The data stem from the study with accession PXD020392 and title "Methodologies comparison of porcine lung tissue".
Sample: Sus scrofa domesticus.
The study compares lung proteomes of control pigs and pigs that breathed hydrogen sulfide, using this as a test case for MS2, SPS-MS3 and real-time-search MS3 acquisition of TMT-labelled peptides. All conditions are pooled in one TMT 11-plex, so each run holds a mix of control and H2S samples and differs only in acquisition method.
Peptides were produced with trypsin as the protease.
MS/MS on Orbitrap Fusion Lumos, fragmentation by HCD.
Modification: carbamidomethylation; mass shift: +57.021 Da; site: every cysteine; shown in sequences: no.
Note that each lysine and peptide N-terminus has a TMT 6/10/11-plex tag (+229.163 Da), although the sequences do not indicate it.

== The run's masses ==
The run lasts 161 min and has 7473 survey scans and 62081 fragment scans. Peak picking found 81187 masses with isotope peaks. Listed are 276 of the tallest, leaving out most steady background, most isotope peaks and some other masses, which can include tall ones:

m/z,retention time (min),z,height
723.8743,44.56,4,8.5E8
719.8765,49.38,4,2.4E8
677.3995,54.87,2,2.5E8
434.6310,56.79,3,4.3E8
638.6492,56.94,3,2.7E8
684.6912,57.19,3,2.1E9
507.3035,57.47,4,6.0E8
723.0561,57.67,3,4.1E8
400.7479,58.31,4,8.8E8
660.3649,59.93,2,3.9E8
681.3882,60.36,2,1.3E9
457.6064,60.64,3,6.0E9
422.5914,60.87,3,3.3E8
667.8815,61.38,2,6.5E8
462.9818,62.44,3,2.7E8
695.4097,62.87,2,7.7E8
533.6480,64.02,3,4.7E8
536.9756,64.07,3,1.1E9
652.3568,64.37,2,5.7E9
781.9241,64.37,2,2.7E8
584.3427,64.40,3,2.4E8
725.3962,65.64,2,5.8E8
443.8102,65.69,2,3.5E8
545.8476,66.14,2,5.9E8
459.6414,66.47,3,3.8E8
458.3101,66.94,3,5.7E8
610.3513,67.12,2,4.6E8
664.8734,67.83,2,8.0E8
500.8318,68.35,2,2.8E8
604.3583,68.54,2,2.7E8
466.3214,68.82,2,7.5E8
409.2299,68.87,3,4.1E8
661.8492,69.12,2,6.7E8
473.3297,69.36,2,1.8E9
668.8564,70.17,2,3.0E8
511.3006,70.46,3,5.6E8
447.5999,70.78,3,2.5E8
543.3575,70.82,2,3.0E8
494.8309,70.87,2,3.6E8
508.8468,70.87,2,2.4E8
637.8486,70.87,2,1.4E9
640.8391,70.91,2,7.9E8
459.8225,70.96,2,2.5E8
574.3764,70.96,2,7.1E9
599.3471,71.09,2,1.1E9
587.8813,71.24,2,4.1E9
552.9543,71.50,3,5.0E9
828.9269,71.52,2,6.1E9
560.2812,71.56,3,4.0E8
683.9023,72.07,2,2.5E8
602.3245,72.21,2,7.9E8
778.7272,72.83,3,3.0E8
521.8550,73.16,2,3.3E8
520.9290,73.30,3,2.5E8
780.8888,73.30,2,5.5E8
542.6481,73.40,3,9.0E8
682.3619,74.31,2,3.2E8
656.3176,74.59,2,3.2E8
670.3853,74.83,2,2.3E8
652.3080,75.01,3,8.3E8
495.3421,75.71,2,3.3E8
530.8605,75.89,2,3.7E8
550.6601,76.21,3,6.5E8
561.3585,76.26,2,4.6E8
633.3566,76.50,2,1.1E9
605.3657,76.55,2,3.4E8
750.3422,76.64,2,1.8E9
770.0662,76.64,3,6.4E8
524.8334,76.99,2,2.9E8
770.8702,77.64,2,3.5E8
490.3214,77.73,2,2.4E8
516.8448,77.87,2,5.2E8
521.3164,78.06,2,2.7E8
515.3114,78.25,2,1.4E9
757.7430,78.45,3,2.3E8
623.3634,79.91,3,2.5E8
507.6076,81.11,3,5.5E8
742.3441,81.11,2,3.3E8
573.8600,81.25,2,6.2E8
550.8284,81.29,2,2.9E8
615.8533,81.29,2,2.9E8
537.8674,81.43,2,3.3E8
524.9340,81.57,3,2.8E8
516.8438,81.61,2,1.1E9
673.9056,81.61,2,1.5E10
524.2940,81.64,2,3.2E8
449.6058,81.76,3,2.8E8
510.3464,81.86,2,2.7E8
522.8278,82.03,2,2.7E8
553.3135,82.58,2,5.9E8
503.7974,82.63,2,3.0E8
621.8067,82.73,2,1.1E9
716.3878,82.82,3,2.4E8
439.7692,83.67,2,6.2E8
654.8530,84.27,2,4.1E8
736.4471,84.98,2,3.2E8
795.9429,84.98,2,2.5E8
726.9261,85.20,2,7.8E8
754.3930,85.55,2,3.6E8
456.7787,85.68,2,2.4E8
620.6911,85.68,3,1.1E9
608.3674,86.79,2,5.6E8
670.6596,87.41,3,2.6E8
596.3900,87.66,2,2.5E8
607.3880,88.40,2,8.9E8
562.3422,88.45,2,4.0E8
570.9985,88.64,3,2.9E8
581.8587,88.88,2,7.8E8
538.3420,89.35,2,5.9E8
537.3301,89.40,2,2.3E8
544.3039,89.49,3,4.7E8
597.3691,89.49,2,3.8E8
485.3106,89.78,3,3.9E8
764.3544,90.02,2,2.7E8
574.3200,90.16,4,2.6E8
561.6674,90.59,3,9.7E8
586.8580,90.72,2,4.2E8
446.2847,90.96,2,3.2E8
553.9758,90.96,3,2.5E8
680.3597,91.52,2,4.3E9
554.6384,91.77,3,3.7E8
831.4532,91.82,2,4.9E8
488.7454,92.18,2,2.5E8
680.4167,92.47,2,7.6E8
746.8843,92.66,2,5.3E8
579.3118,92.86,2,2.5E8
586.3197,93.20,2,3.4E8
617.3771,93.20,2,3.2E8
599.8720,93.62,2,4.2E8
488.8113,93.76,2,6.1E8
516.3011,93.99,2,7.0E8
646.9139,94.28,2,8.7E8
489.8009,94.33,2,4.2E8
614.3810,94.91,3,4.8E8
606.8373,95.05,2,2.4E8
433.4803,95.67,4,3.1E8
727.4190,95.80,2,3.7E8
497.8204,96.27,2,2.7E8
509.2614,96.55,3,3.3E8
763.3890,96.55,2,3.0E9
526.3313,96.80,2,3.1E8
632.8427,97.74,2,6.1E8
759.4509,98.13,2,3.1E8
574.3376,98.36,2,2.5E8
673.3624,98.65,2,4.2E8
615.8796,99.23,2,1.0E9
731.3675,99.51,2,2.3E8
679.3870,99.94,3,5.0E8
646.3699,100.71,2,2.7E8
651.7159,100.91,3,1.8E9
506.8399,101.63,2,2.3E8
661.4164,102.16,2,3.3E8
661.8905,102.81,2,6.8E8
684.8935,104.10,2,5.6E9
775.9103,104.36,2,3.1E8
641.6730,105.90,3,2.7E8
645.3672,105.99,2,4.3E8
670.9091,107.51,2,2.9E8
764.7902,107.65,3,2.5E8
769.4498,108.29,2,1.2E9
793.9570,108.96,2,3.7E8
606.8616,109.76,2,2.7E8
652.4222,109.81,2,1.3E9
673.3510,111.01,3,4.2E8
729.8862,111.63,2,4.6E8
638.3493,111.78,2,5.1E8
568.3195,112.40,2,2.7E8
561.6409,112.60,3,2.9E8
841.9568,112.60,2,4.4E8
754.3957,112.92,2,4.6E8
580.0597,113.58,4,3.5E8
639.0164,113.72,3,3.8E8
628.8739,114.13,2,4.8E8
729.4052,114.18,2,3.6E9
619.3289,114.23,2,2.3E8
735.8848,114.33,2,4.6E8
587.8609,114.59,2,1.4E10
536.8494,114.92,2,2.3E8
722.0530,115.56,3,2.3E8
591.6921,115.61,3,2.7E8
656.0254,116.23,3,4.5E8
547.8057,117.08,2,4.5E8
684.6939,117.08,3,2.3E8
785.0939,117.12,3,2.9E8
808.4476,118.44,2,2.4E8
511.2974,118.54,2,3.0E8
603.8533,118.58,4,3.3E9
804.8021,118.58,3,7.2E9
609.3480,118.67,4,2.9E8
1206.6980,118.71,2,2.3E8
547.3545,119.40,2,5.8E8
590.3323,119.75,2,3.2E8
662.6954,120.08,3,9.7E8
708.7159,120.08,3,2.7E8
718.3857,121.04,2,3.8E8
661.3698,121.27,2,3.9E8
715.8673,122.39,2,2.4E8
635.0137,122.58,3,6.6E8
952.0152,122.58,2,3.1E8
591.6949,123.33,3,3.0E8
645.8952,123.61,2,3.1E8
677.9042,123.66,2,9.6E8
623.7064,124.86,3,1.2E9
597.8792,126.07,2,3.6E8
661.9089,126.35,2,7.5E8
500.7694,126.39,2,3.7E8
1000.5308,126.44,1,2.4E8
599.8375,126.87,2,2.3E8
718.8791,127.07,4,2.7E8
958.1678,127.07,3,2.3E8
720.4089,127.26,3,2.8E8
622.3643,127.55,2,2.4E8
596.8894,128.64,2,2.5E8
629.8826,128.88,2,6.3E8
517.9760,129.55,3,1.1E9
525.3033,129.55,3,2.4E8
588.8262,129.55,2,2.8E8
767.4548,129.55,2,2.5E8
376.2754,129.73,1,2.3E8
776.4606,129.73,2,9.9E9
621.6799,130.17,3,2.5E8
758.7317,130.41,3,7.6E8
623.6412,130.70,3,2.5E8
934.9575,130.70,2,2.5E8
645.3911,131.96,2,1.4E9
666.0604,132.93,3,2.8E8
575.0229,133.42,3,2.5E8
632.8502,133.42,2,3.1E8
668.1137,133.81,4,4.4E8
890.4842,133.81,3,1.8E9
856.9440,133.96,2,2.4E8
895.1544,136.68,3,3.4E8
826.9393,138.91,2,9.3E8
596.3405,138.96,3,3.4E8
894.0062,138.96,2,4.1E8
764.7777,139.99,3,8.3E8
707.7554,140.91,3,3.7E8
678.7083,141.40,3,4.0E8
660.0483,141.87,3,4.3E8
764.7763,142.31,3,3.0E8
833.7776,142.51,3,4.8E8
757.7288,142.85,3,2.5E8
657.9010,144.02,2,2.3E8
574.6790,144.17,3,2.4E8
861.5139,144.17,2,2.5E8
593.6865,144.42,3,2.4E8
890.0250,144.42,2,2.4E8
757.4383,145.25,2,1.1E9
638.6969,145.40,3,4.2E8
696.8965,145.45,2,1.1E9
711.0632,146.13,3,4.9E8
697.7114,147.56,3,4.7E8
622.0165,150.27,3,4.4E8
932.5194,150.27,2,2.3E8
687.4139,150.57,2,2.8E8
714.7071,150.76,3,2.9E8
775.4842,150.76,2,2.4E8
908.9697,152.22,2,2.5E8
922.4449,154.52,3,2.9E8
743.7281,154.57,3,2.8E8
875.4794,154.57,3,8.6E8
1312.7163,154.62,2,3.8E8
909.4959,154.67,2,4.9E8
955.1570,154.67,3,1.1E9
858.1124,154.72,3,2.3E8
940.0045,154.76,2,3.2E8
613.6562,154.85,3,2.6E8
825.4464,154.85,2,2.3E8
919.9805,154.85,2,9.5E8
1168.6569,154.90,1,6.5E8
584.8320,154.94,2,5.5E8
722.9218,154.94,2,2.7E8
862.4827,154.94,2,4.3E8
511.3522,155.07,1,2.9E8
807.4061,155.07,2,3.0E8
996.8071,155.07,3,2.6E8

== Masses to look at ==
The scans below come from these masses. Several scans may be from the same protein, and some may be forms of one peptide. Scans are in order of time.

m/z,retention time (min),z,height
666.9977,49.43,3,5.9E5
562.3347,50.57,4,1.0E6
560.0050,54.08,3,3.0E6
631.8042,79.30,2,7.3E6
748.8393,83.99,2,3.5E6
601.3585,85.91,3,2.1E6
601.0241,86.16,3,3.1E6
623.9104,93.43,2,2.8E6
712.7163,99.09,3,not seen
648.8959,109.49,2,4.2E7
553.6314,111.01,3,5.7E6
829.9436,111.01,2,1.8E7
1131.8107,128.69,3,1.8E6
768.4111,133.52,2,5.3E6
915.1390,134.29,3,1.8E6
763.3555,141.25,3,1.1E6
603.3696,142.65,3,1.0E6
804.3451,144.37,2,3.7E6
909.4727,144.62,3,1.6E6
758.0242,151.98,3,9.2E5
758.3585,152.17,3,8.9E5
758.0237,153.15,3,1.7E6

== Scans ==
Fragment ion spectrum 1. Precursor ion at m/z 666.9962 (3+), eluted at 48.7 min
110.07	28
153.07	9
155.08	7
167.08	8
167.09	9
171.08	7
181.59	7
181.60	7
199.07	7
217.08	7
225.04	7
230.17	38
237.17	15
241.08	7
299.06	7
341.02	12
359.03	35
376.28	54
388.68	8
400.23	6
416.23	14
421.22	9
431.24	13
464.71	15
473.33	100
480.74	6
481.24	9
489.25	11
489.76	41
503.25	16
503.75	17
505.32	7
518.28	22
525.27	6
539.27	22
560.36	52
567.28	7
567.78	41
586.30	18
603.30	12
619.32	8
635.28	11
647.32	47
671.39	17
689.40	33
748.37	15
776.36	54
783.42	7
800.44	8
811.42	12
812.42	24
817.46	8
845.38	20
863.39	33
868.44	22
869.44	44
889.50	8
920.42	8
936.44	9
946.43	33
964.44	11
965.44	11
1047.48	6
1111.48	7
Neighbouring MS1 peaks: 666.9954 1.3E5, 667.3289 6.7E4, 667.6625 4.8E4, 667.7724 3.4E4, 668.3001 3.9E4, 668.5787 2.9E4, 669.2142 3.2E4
Annotated peaks: 376.28 is y1 +K | 473.33 is y2 +P | 237.17 is y2^2 | 560.36 is y3 +S | 689.40 is y4 +E | 817.46 is y5 +Q | 431.24 is b2 +SN | 518.28 is b3 +S | 647.32 is b4 +E | 776.36 is b5 +E | 863.39 is b6 +S | 964.44 is b7 +T | 1111.48 is b8 +M(+15.99) | 671.39 is y4-H2O | 800.44 is y5-NH3 | 400.23 is y5-H2O^2 | 603.30 is y9-H2O^2 | 845.38 is b6-H2O | 946.43 is b7-H2O | 1047.48 is b8-CH4SO | 619.32 is a4 | 748.37 is a5 | 936.44 is a7 | 199.07 is SE-H2O internal | 217.08 is SE internal | 230.17 is intact tag | 965.44 is b7+i
Candidate: SNSEESTM(+15.99)AQESPK (confident)
From: Arfaptin-1 isoform 1 (A0A4X1SPY6)

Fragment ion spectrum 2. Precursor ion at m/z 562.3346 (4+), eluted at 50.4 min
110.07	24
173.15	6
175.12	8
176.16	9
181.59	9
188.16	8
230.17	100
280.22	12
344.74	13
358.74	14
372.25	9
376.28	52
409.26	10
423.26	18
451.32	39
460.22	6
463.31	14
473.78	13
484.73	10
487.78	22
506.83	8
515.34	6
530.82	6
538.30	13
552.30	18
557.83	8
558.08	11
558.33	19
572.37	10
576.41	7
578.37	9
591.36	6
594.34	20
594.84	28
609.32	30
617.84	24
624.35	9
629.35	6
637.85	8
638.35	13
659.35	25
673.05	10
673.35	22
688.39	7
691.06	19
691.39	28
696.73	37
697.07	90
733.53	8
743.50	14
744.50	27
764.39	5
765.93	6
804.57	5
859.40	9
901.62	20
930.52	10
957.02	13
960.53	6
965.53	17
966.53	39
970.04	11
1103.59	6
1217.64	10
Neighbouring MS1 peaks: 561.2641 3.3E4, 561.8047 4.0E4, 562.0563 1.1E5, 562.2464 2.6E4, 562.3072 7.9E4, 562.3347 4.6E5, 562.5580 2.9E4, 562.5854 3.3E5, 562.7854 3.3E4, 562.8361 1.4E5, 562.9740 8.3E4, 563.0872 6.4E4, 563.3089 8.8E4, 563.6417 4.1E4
Annotated peaks: 376.28 is y1 +K | 733.53 is y2 +K | 804.57 is y3 +A | 901.62 is y4 +P | 451.32 is y4^2 | 515.34 is y5^2 +Q | 572.37 is y6^2 +N | 765.93 is y9^2 +EEE | 358.74 is b2^2 +KE | 423.26 is b3^2 +E | 487.78 is b4^2 +E | 1103.59 is b5 +E | 552.30 is b5^2 | 1217.64 is b6 +N | 609.32 is b6^2 | 673.35 is b7^2 +Q | 624.35 is b10^3 +PAK | 506.83 is y5-NH3^2 | 557.83 is prec-H2O^4 | 558.08 is prec-NH3^4 | 230.17 is intact tag | 558.33 is prec-NH3^4+i
Candidate: KEEEENQPAKK (confident)
From: Pre-mRNA-processing factor 40 homolog A (PRPF40A, A0A8D1U8H9)

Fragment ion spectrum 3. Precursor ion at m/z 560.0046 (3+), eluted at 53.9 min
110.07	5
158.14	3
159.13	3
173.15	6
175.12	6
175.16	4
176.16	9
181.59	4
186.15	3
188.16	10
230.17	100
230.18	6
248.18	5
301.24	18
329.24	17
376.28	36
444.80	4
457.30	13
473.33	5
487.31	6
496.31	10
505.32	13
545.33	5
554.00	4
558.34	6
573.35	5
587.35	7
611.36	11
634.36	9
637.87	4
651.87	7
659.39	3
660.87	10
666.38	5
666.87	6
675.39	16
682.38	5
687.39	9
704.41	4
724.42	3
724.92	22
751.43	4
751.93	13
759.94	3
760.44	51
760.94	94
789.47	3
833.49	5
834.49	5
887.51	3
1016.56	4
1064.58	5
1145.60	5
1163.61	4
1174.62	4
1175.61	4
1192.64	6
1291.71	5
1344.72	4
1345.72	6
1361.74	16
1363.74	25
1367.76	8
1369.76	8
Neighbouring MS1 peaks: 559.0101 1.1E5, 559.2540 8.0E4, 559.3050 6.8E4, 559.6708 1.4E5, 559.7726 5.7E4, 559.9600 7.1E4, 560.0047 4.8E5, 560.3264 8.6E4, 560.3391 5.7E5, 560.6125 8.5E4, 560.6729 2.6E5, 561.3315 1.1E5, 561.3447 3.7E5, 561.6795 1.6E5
Annotated peaks: 376.28 is y1 +K | 505.32 is y2 +E | 634.36 is y3 +E | 496.31 is y4^2 +K | 611.36 is y6^2 +TE | 675.39 is y7^2 +Q | 329.24 is b1 +V | 457.30 is b2 +Q | 558.34 is b3 +T | 687.39 is b4 +E | 587.35 is b6^2 +KE | 651.87 is b7^2 +E | 487.31 is y2-H2O | 666.38 is y7-H2O^2 | 666.87 is y7-NH3^2 | 301.24 is a1 | 659.39 is a4 | 554.00 is prec-H2O^3 | 230.17 is intact tag
Candidate: VQTEKEEK (confident)
From: Pre-mRNA-processing factor 40 homolog A (PRPF40A, A0A8D1U8H9)

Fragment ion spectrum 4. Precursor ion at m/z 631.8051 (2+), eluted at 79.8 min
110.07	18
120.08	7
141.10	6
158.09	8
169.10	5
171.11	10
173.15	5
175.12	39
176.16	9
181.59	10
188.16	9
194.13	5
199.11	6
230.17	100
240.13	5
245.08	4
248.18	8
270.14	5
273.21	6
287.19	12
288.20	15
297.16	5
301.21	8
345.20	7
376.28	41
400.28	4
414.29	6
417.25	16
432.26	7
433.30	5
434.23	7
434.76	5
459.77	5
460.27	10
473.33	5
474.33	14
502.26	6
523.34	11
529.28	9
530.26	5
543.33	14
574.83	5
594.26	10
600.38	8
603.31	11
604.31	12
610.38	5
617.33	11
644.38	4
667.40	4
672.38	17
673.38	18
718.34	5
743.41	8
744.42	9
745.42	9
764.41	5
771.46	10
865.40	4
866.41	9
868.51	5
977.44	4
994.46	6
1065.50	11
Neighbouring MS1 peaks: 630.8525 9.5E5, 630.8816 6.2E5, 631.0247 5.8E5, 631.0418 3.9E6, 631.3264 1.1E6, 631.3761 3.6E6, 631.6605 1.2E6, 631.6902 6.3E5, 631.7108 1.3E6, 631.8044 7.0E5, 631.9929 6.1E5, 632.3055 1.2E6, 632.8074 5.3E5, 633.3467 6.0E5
Annotated peaks: nothing assigned
Candidate: unassigned

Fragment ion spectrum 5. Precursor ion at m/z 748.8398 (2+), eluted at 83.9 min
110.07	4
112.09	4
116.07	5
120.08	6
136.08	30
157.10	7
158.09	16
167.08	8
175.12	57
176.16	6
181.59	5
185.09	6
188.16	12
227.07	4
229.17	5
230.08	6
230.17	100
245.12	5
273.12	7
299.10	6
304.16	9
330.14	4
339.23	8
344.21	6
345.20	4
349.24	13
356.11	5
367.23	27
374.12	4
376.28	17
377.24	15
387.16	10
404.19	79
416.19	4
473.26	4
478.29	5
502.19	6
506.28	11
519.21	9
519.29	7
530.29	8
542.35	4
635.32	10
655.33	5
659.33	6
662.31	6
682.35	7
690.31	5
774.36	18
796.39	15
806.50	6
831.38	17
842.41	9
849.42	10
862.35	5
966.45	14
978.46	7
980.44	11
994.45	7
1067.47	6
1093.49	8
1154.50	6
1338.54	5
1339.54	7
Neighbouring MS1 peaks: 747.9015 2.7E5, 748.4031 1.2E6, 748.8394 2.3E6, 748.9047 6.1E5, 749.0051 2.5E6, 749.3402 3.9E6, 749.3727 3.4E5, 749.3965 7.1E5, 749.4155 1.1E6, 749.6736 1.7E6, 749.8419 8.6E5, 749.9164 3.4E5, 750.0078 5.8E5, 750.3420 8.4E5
Annotated peaks: 175.12 is y1 +R | 404.19 is y4 +GGD | 519.21 is y5 +D | 862.35 is y8 +DVE | 377.24 is b1 +F | 506.28 is b2 +E | 635.32 is b3 +E | 849.42 is b5 +DV | 978.46 is b6 +E | 1093.49 is b7 +D | 158.09 is y1-NH3 | 273.12 is y2-NH3 | 330.14 is y3-NH3 | 387.16 is y4-NH3 | 502.19 is y5-NH3 | 349.24 is a1 | 478.29 is a2 | 230.08 is DGG internal | 356.11 is EED-H2O internal | 374.12 is EED internal | 112.09 is imm. R-NH3 | 120.08 is imm. F | 230.17 is intact tag
Candidate: FEEDVEDGGDR (confident)
From: Anion exchange protein (A0A4X1UF82)

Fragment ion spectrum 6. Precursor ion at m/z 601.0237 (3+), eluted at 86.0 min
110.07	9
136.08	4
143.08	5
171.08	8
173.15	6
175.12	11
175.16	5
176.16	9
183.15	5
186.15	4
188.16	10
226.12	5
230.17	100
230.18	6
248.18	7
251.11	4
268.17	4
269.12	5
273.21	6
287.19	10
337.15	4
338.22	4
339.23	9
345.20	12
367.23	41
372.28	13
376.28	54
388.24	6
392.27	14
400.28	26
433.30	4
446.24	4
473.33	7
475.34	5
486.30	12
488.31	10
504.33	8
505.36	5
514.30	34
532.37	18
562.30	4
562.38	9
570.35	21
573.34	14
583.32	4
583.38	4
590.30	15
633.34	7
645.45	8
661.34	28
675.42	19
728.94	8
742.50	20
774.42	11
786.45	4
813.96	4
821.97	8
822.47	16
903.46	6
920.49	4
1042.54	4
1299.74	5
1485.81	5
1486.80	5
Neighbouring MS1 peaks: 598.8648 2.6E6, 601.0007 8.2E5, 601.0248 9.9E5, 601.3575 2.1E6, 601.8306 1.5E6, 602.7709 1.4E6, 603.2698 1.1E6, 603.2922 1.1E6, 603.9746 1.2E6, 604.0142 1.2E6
Annotated peaks: 376.28 is y1 +K | 475.34 is y2 +V | 532.37 is y3 +G | 645.45 is y4 +L | 742.50 is y5 +P | 728.94 is y12^2 | 345.20 is b1 +D | 446.24 is b2 +T | 590.30 is b4 +GS | 661.34 is b5 +A | 774.42 is b6 +I | 903.46 is b7 +E | 1042.54 is b8-NH3 | 562.30 is a4 | 633.34 is a5 | 268.17 is PLG internal | 230.17 is intact tag
Candidate: DTGSAIERPLGVK (confident)
From: RNA polymerase II subunit A C-terminal domain phosphatase (CTDP1, A0A8D1NY07)

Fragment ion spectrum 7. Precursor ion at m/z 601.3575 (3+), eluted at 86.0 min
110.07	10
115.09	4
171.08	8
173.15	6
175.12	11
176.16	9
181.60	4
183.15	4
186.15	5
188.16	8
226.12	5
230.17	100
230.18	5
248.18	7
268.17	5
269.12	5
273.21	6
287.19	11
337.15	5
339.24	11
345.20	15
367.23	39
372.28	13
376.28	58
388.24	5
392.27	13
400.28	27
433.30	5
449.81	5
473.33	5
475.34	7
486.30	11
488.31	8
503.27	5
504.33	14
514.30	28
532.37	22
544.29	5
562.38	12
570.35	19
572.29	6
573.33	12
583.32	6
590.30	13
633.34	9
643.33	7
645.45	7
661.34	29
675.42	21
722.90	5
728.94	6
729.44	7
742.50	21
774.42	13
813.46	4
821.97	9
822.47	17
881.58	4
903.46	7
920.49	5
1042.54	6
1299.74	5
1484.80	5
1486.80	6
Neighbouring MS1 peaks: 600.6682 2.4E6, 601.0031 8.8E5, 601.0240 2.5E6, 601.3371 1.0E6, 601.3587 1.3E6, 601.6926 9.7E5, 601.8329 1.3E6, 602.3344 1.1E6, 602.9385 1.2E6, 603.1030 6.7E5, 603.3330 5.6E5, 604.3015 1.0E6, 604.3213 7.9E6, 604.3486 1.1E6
Annotated peaks: 376.28 is y1 +K | 475.34 is y2 +V | 532.37 is y3 +G | 645.45 is y4 +L | 742.50 is y5 +P | 449.81 is y6^2 +R | 728.94 is y12^2 | 345.20 is b1 +D | 503.27 is b3 +TG | 590.30 is b4 +S | 661.34 is b5 +A | 774.42 is b6 +I | 903.46 is b7 +E | 881.58 is y6-NH3 | 572.29 is b4-H2O | 643.33 is b5-H2O | 1042.54 is b8-NH3 | 633.34 is a5 | 268.17 is PLG internal | 230.17 is intact tag | 729.44 is y12^2+i
Candidate: DTGSAIERPLGVK as its M+1 isotope (confident)
From: RNA polymerase II subunit A C-terminal domain phosphatase (CTDP1, A0A8D1NY07)

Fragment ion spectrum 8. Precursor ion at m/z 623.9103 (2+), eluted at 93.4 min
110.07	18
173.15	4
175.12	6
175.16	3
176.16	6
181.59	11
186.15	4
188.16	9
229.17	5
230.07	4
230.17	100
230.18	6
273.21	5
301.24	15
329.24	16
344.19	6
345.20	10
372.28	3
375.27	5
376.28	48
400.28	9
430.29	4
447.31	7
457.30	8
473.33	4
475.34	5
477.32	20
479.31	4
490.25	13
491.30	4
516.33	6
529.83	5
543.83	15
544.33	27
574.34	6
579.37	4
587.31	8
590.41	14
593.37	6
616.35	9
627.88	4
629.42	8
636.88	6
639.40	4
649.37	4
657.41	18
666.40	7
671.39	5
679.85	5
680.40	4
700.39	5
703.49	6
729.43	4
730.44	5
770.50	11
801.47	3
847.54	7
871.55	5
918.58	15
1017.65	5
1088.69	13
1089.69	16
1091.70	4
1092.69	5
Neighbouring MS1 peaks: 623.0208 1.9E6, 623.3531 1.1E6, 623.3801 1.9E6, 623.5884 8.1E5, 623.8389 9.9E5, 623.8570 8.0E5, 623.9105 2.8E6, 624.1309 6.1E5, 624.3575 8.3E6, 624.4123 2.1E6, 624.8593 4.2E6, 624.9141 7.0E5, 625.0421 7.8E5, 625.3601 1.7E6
Annotated peaks: 376.28 is y1 +K | 477.32 is y2 +T | 590.41 is y3 +I | 703.49 is y4 +L | 847.54 is y6 +GS | 918.58 is y7 +A | 329.24 is b1 +V | 400.28 is b2 +A | 457.30 is b3 +G | 544.33 is b4 +S | 657.41 is b5 +L | 770.50 is b6 +I | 871.55 is b7 +T | 639.40 is b5-H2O | 301.24 is a1 | 372.28 is a2 | 516.33 is a4 | 629.42 is a5 | 230.17 is intact tag
Candidate: VAGSLITK (tentative) or VAGSIITK (tentative)
The I/L forms fit the peaks equally well.
From: Pre-mRNA-processing factor 40 homolog A (PRPF40A, A0A8D1U8H9)

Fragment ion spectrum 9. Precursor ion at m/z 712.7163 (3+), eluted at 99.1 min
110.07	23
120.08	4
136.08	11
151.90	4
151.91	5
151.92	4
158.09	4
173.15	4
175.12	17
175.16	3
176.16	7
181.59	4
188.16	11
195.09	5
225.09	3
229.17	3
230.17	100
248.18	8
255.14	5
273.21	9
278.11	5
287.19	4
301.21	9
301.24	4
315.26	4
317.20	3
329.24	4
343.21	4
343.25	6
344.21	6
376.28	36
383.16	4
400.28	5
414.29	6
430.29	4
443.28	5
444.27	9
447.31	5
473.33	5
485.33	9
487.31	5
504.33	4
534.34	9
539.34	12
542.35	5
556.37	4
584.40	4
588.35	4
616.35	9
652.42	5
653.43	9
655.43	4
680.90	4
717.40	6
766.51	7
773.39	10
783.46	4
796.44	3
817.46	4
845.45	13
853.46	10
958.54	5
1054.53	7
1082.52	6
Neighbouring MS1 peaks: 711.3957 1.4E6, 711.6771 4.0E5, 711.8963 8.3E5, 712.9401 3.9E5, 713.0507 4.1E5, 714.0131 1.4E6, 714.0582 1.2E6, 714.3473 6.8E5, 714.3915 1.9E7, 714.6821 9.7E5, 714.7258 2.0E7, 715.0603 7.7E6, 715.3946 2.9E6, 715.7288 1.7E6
Annotated peaks: 376.28 is y1 +K | 534.34 is y3 +GT | 796.44 is y5 +FD | 853.46 is y6 +G | 287.19 is b1 +G | 400.28 is b2 +L | 487.31 is b3 +S | 616.35 is b4 +E | 717.40 is b5 +T | 845.45 is b6 +Q | 958.54 is b7 +I | 588.35 is a4 | 817.46 is a6 | 110.07 is imm. H | 120.08 is imm. F | 230.17 is intact tag
Candidate: GLSETQITSHGFDGTK (confident)
From: Arfaptin-1 isoform 1 (A0A4X1SPY6)

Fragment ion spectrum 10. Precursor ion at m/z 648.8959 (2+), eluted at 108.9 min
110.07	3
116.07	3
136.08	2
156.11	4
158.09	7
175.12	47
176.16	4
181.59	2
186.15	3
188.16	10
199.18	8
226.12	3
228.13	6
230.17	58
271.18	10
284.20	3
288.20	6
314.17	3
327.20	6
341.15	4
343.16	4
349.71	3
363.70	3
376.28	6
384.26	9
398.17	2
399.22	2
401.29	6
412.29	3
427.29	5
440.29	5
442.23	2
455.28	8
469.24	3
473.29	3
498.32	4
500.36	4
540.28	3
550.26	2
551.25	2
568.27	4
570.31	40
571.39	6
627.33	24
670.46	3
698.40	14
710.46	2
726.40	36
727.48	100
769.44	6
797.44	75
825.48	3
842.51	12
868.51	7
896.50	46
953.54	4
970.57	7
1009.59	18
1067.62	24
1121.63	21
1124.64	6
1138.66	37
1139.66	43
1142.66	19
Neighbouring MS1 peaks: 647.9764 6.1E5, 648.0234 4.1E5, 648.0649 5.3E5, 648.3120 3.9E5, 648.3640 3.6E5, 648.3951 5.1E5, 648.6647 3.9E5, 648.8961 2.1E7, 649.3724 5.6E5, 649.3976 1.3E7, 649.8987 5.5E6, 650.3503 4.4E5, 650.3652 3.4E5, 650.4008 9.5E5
Annotated peaks: 175.12 is y1 +R | 288.20 is y2 +I | 401.29 is y3 +L | 500.36 is y4 +V | 571.39 is y5 +A | 670.46 is y6 +V | 727.48 is y7 +G | 842.51 is y8 +D | 970.57 is y9 +Q | 455.28 is b2 +PQ | 570.31 is b3 +D | 627.33 is b4 +G | 726.40 is b5 +V | 797.44 is b6 +A | 896.50 is b7 +V | 1009.59 is b8 +L | 158.09 is y1-NH3 | 271.18 is y2-NH3 | 384.26 is y3-NH3 | 710.46 is y7-NH3 | 825.48 is y8-NH3 | 953.54 is y9-NH3 | 427.29 is a2 | 698.40 is a5 | 769.44 is a6 | 868.51 is a7 | 228.13 is GVA internal | 284.20 is AVL internal | 327.20 is GVAV internal | 343.16 is DGVA internal | 230.17 is intact tag
Candidate: PQDGVAVLIR (fairly confident)

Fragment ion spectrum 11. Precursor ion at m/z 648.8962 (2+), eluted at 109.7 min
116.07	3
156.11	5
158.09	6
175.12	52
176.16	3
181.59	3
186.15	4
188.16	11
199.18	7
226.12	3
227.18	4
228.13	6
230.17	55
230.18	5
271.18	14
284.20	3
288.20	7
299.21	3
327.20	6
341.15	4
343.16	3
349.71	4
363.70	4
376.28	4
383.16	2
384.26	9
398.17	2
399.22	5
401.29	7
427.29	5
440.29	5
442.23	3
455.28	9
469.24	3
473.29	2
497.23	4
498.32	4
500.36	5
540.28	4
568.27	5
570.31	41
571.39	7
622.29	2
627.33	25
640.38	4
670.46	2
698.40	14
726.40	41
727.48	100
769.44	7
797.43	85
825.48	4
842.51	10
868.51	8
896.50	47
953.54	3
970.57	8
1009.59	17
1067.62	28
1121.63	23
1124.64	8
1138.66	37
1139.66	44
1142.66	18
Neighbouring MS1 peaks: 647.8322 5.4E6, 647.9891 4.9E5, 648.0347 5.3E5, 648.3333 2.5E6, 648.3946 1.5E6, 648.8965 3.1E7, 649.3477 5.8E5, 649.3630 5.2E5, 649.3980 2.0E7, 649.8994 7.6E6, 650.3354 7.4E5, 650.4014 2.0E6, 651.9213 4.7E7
The same precursor as scan 10. Recurring here: that scan's y2, y3, y4, y5, y6, y7, y8 and y9.
Annotated peaks: 175.12 is y1 +R | 288.20 is y2 +I | 401.29 is y3 +L | 500.36 is y4 +V | 571.39 is y5 +A | 670.46 is y6 +V | 727.48 is y7 +G | 842.51 is y8 +D | 970.57 is y9 +Q | 455.28 is b2 +PQ | 570.31 is b3 +D | 627.33 is b4 +G | 726.40 is b5 +V | 797.43 is b6 +A | 896.50 is b7 +V | 1009.59 is b8 +L | 158.09 is y1-NH3 | 271.18 is y2-NH3 | 384.26 is y3-NH3 | 825.48 is y8-NH3 | 953.54 is y9-NH3 | 427.29 is a2 | 698.40 is a5 | 769.44 is a6 | 868.51 is a7 | 640.38 is prec-NH3^2 | 199.18 is LI-CO internal | 227.18 is LI internal | 228.13 is GVA internal | 284.20 is AVL internal | 327.20 is GVAV internal | 343.16 is DGVA internal | 230.17 is intact tag
Candidate: PQDGVAVLIR (fairly confident)

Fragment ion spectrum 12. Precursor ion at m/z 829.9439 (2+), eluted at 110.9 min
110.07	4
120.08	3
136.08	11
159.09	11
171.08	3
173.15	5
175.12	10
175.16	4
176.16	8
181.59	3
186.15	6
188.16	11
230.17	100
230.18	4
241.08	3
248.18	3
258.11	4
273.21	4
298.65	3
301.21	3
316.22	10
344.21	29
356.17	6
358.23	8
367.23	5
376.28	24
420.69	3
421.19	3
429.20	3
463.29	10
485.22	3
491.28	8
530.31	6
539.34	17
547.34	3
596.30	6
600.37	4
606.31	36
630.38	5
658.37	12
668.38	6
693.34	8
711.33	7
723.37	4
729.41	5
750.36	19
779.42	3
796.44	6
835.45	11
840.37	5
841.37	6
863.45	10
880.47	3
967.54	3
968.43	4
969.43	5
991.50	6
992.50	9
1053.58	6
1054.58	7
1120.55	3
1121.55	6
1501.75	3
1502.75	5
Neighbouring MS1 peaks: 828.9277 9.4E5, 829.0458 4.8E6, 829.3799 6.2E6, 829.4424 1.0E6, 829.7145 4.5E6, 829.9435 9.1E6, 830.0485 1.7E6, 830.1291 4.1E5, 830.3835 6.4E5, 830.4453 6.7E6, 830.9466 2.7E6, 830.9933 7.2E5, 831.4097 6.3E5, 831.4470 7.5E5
Annotated peaks: 376.28 is y1 +K | 539.34 is y2 +Y | 668.38 is y3 +E | 796.44 is y4 +Q | 1053.58 is y7 +SGL | 344.21 is b1 +N | 491.28 is b2 +F | 606.31 is b3 +D | 693.34 is b4 +S | 750.36 is b5 +G | 863.45 is b6 +L | 991.50 is b7 +Q | 1120.55 is b8 +E | 779.42 is y4-NH3 | 316.22 is a1 | 463.29 is a2 | 835.45 is a6 | 120.08 is imm. F | 136.08 is imm. Y | 230.17 is intact tag | 1054.58 is y7+i
Candidate: NFDSGLQEYK (confident)
From: Occludin (ocln, C5JA71)

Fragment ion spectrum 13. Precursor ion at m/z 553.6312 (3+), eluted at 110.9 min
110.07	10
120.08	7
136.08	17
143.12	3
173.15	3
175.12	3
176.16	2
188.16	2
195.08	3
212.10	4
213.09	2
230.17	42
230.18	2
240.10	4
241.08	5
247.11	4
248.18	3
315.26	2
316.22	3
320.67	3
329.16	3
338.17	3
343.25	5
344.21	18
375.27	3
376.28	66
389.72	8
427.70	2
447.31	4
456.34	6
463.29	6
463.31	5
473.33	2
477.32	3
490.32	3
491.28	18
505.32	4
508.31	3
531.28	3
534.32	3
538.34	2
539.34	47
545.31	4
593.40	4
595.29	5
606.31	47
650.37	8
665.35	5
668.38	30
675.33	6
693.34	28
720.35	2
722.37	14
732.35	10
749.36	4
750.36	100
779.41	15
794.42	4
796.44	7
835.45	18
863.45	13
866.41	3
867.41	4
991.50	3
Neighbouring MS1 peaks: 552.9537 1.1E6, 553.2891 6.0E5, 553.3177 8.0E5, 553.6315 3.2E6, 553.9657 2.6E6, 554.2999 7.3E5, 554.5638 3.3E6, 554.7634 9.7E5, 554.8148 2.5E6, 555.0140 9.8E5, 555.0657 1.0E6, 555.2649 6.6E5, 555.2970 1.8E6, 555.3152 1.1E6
The same neutral mass as scan 12, at another charge and at about the same time. The peaks in common include that scan's b4, b5, b6, b7, y1, y2, y3 and y4.
Annotated peaks: 376.28 is y1 +K | 539.34 is y2 +Y | 668.38 is y3 +E | 796.44 is y4 +Q | 344.21 is b1 +N | 491.28 is b2 +F | 606.31 is b3 +D | 693.34 is b4 +S | 750.36 is b5 +G | 863.45 is b6 +L | 991.50 is b7 +Q | 650.37 is y3-H2O | 779.41 is y4-NH3 | 389.72 is y4-H2O^2 | 675.33 is b4-H2O | 732.35 is b5-H2O | 316.22 is a1 | 463.29 is a2 | 665.35 is a4 | 722.37 is a5 | 835.45 is a6 | 120.08 is imm. F | 136.08 is imm. Y | 230.17 is intact tag
Candidate: NFDSGLQEYK (confident)
From: Occludin (ocln, C5JA71)

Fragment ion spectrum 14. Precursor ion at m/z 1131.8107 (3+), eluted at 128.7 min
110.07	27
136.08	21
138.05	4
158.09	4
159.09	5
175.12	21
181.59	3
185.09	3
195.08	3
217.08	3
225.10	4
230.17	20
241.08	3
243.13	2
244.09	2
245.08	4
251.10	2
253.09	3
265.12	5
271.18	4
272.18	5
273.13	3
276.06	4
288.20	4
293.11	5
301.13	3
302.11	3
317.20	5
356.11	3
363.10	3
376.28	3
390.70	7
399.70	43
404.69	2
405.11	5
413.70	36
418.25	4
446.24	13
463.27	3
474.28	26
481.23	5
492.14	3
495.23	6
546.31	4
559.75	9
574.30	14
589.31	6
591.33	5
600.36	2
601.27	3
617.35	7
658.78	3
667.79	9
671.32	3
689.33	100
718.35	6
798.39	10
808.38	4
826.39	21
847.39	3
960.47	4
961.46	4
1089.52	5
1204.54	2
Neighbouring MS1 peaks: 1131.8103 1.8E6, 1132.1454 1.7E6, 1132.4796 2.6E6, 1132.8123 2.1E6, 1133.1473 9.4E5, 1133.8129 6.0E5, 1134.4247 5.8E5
Annotated peaks: 175.12 is y1 +R | 288.20 is y2 +I | 474.28 is y3 +W | 589.31 is y4 +D | 718.35 is y5 +E | 847.39 is y6 +E | 960.47 is y7 +L | 1089.52 is y8 +E | 1204.54 is y9 +D | 317.20 is b1 +S | 446.24 is b2 +E | 574.30 is b3 +Q | 689.33 is b4 +D | 826.39 is b5 +H | 413.70 is b5^2 | 495.23 is b6^2 +Y | 559.75 is b7^2 +E | 667.79 is b9^2 +TD | 158.09 is y1-NH3 | 271.18 is y2-NH3 | 671.32 is b4-H2O | 808.38 is b5-H2O | 404.69 is b5-H2O^2 | 601.27 is b8-H2O^2 | 658.78 is b9-H2O^2 | 418.25 is a2 | 546.31 is a3 | 798.39 is a5 | 217.08 is TD internal | 225.10 is DH-CO internal | 243.13 is EL internal | 244.09 is QD internal | 245.08 is DE internal | 253.09 is DH internal | 265.12 is YT internal | 273.13 is HY-CO internal | 276.06 is CD internal | 293.11 is YE internal | 301.13 is HY internal | 302.11 is DW internal | 363.10 is SCD internal | 405.11 is CDE internal | 492.14 is ESCD internal | 110.07 is imm. H | 136.08 is imm. Y | 159.09 is imm. W | 230.17 is intact tag
Candidate: SEQDHYETDYTTGGESCDELEEDWIR (confident)
From: Occludin (ocln, C5JA71)

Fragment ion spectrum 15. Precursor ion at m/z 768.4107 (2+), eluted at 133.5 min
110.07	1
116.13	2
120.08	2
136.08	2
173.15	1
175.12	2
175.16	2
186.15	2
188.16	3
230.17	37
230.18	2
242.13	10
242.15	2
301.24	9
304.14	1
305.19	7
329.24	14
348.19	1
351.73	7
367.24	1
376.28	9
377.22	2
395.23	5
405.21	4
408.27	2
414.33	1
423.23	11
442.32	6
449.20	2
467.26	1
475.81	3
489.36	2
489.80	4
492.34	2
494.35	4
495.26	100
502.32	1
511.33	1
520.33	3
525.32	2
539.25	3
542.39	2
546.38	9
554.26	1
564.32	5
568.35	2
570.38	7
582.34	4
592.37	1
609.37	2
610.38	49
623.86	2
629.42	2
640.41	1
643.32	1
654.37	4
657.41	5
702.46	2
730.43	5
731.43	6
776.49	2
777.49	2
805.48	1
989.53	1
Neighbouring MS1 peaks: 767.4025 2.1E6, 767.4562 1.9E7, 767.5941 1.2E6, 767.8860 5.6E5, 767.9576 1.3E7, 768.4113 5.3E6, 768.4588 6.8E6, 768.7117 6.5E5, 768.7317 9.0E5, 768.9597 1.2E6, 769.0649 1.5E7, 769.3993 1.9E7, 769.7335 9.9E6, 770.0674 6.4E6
Annotated peaks: nothing assigned
Candidate: no peptide assigned

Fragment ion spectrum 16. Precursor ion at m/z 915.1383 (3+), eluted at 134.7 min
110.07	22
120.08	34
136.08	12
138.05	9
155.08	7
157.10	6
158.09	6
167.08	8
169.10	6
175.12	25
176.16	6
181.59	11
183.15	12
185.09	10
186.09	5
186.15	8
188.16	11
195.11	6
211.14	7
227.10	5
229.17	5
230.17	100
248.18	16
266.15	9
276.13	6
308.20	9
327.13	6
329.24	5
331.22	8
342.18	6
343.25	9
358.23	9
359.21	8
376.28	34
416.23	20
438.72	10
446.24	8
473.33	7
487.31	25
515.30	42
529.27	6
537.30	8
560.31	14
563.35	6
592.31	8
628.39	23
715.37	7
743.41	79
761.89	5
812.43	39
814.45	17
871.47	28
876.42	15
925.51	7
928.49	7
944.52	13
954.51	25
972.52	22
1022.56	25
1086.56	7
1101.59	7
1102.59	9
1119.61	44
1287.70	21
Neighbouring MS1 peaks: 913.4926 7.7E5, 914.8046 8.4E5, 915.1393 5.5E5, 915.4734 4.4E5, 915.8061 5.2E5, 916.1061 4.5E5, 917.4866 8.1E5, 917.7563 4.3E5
Annotated peaks: 175.12 is y1 +R | 446.24 is y4 +SPS | 876.42 is y8 | 438.72 is y8^2 | 1086.56 is y10 +PL | 592.31 is y11^2 +P | 359.21 is b1 +E | 416.23 is b2 +G | 515.30 is b3 +V | 628.39 is b4 +I | 743.41 is b5 +D | 814.45 is b6 +A | 871.47 is b7 +G | 972.52 is b8 +T | 158.09 is y1-NH3 | 342.18 is y3-NH3 | 529.27 is y5-CH4SO | 715.37 is y7-CH4SO | 812.43 is y8-CH4SO | 925.51 is y9-CH4SO | 1022.56 is y10-CH4SO | 1119.61 is y11-CH4SO | 560.31 is y11-CH4SO^2 | 1287.70 is y13-CH4SO | 954.51 is b8-H2O | 1101.59 is b9-H2O | 331.22 is a1 | 487.31 is a3 | 944.52 is a8 | 157.10 is GV internal | 167.08 is SP-H2O internal | 169.10 is PA internal | 183.15 is PL-CO internal | 185.09 is SP internal | 186.09 is QG internal | 195.11 is PP internal | 211.14 is PL internal | 266.15 is PAP internal | 276.13 is FQ internal | 308.20 is PPL internal | 120.08 is imm. F | 230.17 is intact tag | 1102.59 is b9-H2O+i
Candidate: EGVIDAGTFQGSPAPPLPSVM(+15.99)SPSR as its M+1 isotope (fairly confident) or EGVIDAGTFQGSPAPPLP(+15.99)SVMSPSR as its M+1 isotope (doubtful)
Localization is not certain.
From: Arfaptin-1 isoform 1 (A0A4X1SPY6)

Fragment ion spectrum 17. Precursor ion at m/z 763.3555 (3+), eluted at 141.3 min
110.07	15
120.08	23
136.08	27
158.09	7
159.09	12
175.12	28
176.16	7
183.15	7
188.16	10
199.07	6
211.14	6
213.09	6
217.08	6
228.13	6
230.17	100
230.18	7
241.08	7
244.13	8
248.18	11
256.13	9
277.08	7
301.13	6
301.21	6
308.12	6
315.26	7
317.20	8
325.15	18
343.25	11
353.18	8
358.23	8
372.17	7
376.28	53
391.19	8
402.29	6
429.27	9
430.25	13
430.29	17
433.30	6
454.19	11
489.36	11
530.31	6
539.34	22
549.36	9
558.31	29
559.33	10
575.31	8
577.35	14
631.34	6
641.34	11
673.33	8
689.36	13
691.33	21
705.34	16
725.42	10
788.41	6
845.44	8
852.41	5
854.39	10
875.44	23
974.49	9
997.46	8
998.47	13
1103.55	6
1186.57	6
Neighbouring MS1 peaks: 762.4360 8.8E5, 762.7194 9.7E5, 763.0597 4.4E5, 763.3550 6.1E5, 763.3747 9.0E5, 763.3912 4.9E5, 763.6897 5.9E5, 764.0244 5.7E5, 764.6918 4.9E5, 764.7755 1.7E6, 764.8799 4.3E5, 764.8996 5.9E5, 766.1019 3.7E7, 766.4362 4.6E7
Annotated peaks: 175.12 is y1 +R | 391.19 is y3 +SE | 575.31 is y5 +AI | 689.36 is y6 +N | 875.44 is y7 +W | 1103.55 is y9 +EV | 301.21 is b1 +A | 430.25 is b2 +E | 558.31 is b3 +Q | 705.34 is b4 +M(+15.99) | 852.41 is b5 +F | 158.09 is y1-NH3 | 244.13 is y4-NH3^2 | 641.34 is b4-CH4SO | 788.41 is b5-CH4SO | 845.44 is b6-CH4SO | 530.31 is a3 | 372.17 is WNA internal | 120.08 is imm. F | 159.09 is imm. W | 230.17 is intact tag
Candidate: AEQM(+15.99)FGEM(+15.99)EVWNAISER (confident)
From: Pre-mRNA-processing factor 40 homolog A (PRPF40A, A0A8D1U8H9)

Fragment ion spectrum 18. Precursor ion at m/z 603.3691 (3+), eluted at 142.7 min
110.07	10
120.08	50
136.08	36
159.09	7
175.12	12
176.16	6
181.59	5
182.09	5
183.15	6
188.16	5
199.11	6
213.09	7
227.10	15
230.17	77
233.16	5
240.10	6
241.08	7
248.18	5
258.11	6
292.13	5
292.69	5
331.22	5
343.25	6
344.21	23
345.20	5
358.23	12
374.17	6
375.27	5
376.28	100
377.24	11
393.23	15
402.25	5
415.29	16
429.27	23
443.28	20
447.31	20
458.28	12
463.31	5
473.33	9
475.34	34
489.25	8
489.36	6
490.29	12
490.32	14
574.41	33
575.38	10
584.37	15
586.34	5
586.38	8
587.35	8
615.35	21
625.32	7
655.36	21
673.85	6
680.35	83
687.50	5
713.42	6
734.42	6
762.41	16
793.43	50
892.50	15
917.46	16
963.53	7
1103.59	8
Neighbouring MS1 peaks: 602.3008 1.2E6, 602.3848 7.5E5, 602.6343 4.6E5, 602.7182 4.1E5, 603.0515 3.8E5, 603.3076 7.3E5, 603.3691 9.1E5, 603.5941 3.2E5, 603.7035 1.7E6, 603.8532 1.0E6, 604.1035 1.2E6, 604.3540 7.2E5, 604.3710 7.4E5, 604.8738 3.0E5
Annotated peaks: 376.28 is y1 +K | 475.34 is y2 +V | 574.41 is y3 +V | 687.50 is y4 +I | 331.22 is b1 +T | 402.25 is b2 +A | 680.35 is b4 +YD | 793.43 is b5 +I | 892.50 is b6 +V | 963.53 is b7 +A | 1103.59 is b9-H2O | 136.08 is imm. Y | 230.17 is intact tag
Candidate: TAYDIVAGTIVVK (confident)
From: RDD domain-containing protein (A0A8D0Y6U1)

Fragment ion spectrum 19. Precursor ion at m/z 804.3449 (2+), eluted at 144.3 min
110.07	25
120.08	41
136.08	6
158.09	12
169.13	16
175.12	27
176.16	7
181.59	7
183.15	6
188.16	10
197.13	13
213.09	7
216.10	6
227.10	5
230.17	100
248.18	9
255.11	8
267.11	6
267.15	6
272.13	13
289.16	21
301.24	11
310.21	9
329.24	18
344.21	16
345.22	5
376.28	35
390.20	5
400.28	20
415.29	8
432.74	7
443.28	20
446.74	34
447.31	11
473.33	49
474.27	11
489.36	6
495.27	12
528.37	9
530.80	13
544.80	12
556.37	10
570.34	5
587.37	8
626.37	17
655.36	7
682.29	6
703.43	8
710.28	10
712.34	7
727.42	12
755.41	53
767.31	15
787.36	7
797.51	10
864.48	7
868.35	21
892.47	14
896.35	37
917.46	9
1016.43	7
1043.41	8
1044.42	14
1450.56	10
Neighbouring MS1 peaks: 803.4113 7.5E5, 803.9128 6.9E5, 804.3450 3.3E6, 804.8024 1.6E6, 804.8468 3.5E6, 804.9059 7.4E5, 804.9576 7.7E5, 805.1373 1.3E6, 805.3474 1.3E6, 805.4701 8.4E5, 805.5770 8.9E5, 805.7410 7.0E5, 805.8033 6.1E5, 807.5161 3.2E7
Annotated peaks: nothing assigned
Candidate: unidentified
Seems to contain ions of: VAPEEHPVLLTEAPLNPK, charge 3, m/z 804.80; its peaks: 376.28 is y1 | 400.28 is b2 | 473.33 is y2 | 587.37 is y3 | 626.37 is b4 | 755.41 is b5 | 797.51 is y5 | 892.47 is b6

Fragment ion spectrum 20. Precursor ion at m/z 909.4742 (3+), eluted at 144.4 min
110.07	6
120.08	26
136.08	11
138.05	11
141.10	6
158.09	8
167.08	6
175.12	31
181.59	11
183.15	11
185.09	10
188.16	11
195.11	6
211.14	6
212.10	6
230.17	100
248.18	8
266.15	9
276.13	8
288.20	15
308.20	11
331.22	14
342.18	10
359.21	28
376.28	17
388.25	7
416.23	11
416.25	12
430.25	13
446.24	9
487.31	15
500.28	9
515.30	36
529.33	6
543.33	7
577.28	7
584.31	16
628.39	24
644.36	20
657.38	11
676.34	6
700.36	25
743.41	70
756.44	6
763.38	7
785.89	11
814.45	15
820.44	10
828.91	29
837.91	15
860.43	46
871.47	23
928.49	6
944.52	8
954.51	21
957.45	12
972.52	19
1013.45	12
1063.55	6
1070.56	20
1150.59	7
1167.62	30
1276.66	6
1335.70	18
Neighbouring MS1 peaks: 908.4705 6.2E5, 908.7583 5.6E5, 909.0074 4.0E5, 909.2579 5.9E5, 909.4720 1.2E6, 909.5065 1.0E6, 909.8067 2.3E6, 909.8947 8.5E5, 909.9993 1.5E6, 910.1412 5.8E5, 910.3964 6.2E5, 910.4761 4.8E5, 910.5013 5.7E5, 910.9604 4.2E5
Annotated peaks: 175.12 is y1 +R | 446.24 is y4 +SPS | 577.28 is y5 +M | 676.34 is y6 +V | 763.38 is y7 +S | 860.43 is y8 +P | 1070.56 is y10 +PL | 1167.62 is y11 +P | 584.31 is y11^2 | 1335.70 is y13 +PA | 359.21 is b1 +E | 416.23 is b2 +G | 515.30 is b3 +V | 628.39 is b4 +I | 743.41 is b5 +D | 814.45 is b6 +A | 871.47 is b7 +G | 972.52 is b8 +T | 158.09 is y1-NH3 | 342.18 is y3-NH3 | 1150.59 is y11-NH3 | 954.51 is b8-H2O | 331.22 is a1 | 487.31 is a3 | 944.52 is a8 | 167.08 is SP-H2O internal | 183.15 is PL-CO internal | 185.09 is SP internal | 195.11 is PP internal | 211.14 is PL internal | 266.15 is PAP internal | 276.13 is FQ internal | 308.20 is PPL internal | 120.08 is imm. F | 230.17 is intact tag
Candidate: EGVIDAGTFQGSPAPPLPSVMSPSR (confident)
From: Arfaptin-1 isoform 1 (A0A4X1SPY6)
Probable co-eluting peptide: EAINVEQAFQTIAR, charge 2, m/z 910.00; its peaks: 430.25 is b2 | 543.33 is b3 | 657.38 is b4 | 756.44 is b5 | 1063.55 is y9 | 1276.66 is y11

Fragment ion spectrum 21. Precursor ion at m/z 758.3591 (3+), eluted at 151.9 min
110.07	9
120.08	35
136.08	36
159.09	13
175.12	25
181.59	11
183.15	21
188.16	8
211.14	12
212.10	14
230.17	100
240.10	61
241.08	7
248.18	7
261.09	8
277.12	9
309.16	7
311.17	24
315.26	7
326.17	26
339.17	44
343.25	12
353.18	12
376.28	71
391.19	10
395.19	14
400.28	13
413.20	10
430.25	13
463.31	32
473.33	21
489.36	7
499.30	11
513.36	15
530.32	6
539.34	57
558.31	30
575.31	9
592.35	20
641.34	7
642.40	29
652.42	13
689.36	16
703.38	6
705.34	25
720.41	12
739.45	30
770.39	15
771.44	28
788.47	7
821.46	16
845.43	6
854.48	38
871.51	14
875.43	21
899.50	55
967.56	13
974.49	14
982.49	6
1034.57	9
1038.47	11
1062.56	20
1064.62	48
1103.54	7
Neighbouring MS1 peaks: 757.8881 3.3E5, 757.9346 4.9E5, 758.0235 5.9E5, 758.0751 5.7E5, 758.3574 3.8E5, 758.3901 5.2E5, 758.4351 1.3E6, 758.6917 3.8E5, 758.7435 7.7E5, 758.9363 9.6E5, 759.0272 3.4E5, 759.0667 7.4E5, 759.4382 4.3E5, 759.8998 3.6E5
Annotated peaks: 175.12 is y1 +R | 391.19 is y3 +SE | 575.31 is y5 +AI | 689.36 is y6 +N | 875.43 is y7 +W | 1103.54 is y9 +EV | 430.25 is b2 +AE | 558.31 is b3 +Q | 705.34 is b4 +M(+15.99) | 1038.47 is b7 +FGE | 641.34 is b4-CH4SO | 845.43 is b6-CH4SO | 530.32 is a3 | 120.08 is imm. F | 159.09 is imm. W | 230.17 is intact tag
Candidate: AEQM(+15.99)FGEMEVWNAISER as its M+1 isotope (confident)
From: Pre-mRNA-processing factor 40 homolog A (PRPF40A, A0A8D1U8H9)

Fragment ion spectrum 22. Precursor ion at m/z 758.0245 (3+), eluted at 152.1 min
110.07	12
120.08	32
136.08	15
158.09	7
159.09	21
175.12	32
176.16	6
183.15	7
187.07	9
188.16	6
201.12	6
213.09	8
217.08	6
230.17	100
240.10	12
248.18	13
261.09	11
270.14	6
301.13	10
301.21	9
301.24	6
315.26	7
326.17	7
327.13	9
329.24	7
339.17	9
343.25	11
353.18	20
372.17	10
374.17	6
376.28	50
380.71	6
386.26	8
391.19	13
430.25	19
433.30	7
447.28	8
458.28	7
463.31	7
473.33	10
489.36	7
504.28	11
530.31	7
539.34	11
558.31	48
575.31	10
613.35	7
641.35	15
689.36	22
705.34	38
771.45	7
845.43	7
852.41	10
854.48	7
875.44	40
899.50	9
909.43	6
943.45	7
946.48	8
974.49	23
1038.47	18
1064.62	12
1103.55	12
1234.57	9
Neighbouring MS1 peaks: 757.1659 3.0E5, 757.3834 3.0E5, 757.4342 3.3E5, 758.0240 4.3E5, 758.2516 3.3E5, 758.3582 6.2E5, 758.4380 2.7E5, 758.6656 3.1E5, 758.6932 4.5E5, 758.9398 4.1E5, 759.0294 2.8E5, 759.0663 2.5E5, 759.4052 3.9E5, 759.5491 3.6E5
Compared with scan 17, the neutral mass is about 15.99 Da lighter. The peaks in common include scan 17's b4, b5, y1, y3, y5, y6, y7 and y9.
Annotated peaks: 175.12 is y1 +R | 391.19 is y3 +SE | 504.28 is y4 +I | 575.31 is y5 +A | 689.36 is y6 +N | 875.44 is y7 +W | 1103.55 is y9 +EV | 301.21 is b1 +A | 430.25 is b2 +E | 558.31 is b3 +Q | 705.34 is b4 +M(+15.99) | 852.41 is b5 +F | 909.43 is b6 +G | 1038.47 is b7 +E | 158.09 is y1-NH3 | 374.17 is y3-NH3 | 641.35 is b4-CH4SO | 845.43 is b6-CH4SO | 530.31 is a3 | 187.07 is GE internal | 201.12 is IS internal | 217.08 is SE internal | 261.09 is EM internal | 301.13 is WN internal | 372.17 is WNA internal | 120.08 is imm. F | 159.09 is imm. W | 230.17 is intact tag
Candidate: AEQM(+15.99)FGEMEVWNAISER (confident)
From: Pre-mRNA-processing factor 40 homolog A (PRPF40A, A0A8D1U8H9)

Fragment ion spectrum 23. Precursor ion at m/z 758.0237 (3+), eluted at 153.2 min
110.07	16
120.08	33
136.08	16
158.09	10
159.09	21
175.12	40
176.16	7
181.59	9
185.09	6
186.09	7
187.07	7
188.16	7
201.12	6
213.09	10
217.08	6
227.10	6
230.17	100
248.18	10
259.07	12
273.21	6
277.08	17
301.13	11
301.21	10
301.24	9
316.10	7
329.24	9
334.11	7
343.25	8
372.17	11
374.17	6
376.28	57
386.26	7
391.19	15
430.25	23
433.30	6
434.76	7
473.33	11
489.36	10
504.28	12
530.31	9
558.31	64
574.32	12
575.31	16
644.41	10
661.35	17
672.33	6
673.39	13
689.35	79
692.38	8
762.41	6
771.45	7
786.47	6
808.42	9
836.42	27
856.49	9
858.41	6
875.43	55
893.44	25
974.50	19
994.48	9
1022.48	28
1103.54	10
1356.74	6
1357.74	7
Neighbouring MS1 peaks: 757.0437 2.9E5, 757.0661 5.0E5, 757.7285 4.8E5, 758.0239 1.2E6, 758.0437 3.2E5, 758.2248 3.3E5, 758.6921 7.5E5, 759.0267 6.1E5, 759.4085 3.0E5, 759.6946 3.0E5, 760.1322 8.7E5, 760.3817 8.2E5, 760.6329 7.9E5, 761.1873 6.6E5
Same precursor as scan 22. A modification may sit on another residue here, which would move the fragments between the two sites. The peaks in common include that scan's b2, b3, y1, y3, y4, y5, y7 and y9.
Annotated peaks: 175.12 is y1 +R | 391.19 is y3 +SE | 504.28 is y4 +I | 575.31 is y5 +A | 875.43 is y7 +WN | 974.50 is y8 +V | 1103.54 is y9 +E | 301.21 is b1 +A | 430.25 is b2 +E | 558.31 is b3 +Q | 689.35 is b4 +M | 836.42 is b5 +F | 893.44 is b6 +G | 1022.48 is b7 +E | 158.09 is y1-NH3 | 374.17 is y3-NH3 | 858.41 is y7-NH3 | 273.21 is a1 | 530.31 is a3 | 661.35 is a4 | 808.42 is a5 | 994.48 is a7 | 186.09 is NA internal | 187.07 is GE internal | 201.12 is IS internal | 217.08 is SE internal | 259.07 is EM(+15.99)-H2O internal | 277.08 is EM(+15.99) internal | 301.13 is WN internal | 316.10 is GEM(+15.99)-H2O internal | 334.11 is GEM(+15.99) internal | 372.17 is WNA internal | 120.08 is imm. F | 159.09 is imm. W | 230.17 is intact tag
Candidate: AEQMFGEM(+15.99)EVWNAISER (confident)
From: Pre-mRNA-processing factor 40 homolog A (PRPF40A, A0A8D1U8H9)

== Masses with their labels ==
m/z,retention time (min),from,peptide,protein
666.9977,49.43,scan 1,SNSEESTM(+15.99)AQESPK,Arfaptin-1 isoform 1 (A0A4X1SPY6)
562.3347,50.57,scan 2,KEEEENQPAKK,PRPF40A
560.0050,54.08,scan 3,VQTEKEEK,PRPF40A
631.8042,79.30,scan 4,unknown,-
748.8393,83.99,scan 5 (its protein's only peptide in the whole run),FEEDVEDGGDR,Anion exchange protein (A0A4X1UF82) (rests on one peptide)
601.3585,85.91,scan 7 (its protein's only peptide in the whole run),DTGSAIERPLGVK as its M+1 isotope,CTDP1 (rests on one peptide)
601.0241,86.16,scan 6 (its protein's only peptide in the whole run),DTGSAIERPLGVK,CTDP1 (rests on one peptide)
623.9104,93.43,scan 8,VAGSLITK (I or L uncertain),PRPF40A
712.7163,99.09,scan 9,GLSETQITSHGFDGTK,Arfaptin-1 isoform 1 (A0A4X1SPY6)
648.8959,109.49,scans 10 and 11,PQDGVAVLIR,-
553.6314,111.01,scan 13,NFDSGLQEYK,ocln
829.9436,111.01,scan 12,NFDSGLQEYK,ocln
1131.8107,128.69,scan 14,SEQDHYETDYTTGGESCDELEEDWIR,ocln
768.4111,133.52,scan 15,unknown,-
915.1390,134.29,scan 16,EGVIDAGTFQGSPAPPLPSVM(+15.99)SPSR as its M+1 isotope (site uncertain),Arfaptin-1 isoform 1 (A0A4X1SPY6)
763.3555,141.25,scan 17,AEQM(+15.99)FGEM(+15.99)EVWNAISER,PRPF40A
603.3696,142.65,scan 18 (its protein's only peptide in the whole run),TAYDIVAGTIVVK,RDD domain-containing protein (A0A8D0Y6U1) (rests on one peptide)
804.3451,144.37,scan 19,unknown,-
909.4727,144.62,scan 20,EGVIDAGTFQGSPAPPLPSVMSPSR,Arfaptin-1 isoform 1 (A0A4X1SPY6)
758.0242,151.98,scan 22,AEQM(+15.99)FGEMEVWNAISER,PRPF40A
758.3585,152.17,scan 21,AEQM(+15.99)FGEMEVWNAISER as its M+1 isotope,PRPF40A
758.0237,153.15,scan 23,AEQMFGEM(+15.99)EVWNAISER,PRPF40A

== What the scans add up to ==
- Scans 1, 9, 16 and 20: 3 peptides of Arfaptin-1 isoform 1 (A0A4X1SPY6). These scans cover residues 23-36 and 71-111 of its 402 residues.
- Scans 2, 3, 8, 17, 21, 22 and 23: 4 peptides of Pre-mRNA-processing factor 40 homolog A (PRPF40A, A0A8D1U8H9). These scans cover residues 358-365, 508-518, 578-585 and 618-634 of its 1089 residues.
- Scans 12, 13 and 14: 2 peptides of Occludin (ocln, C5JA71). These scans cover residues 393-418 and 435-444 of its 522 residues.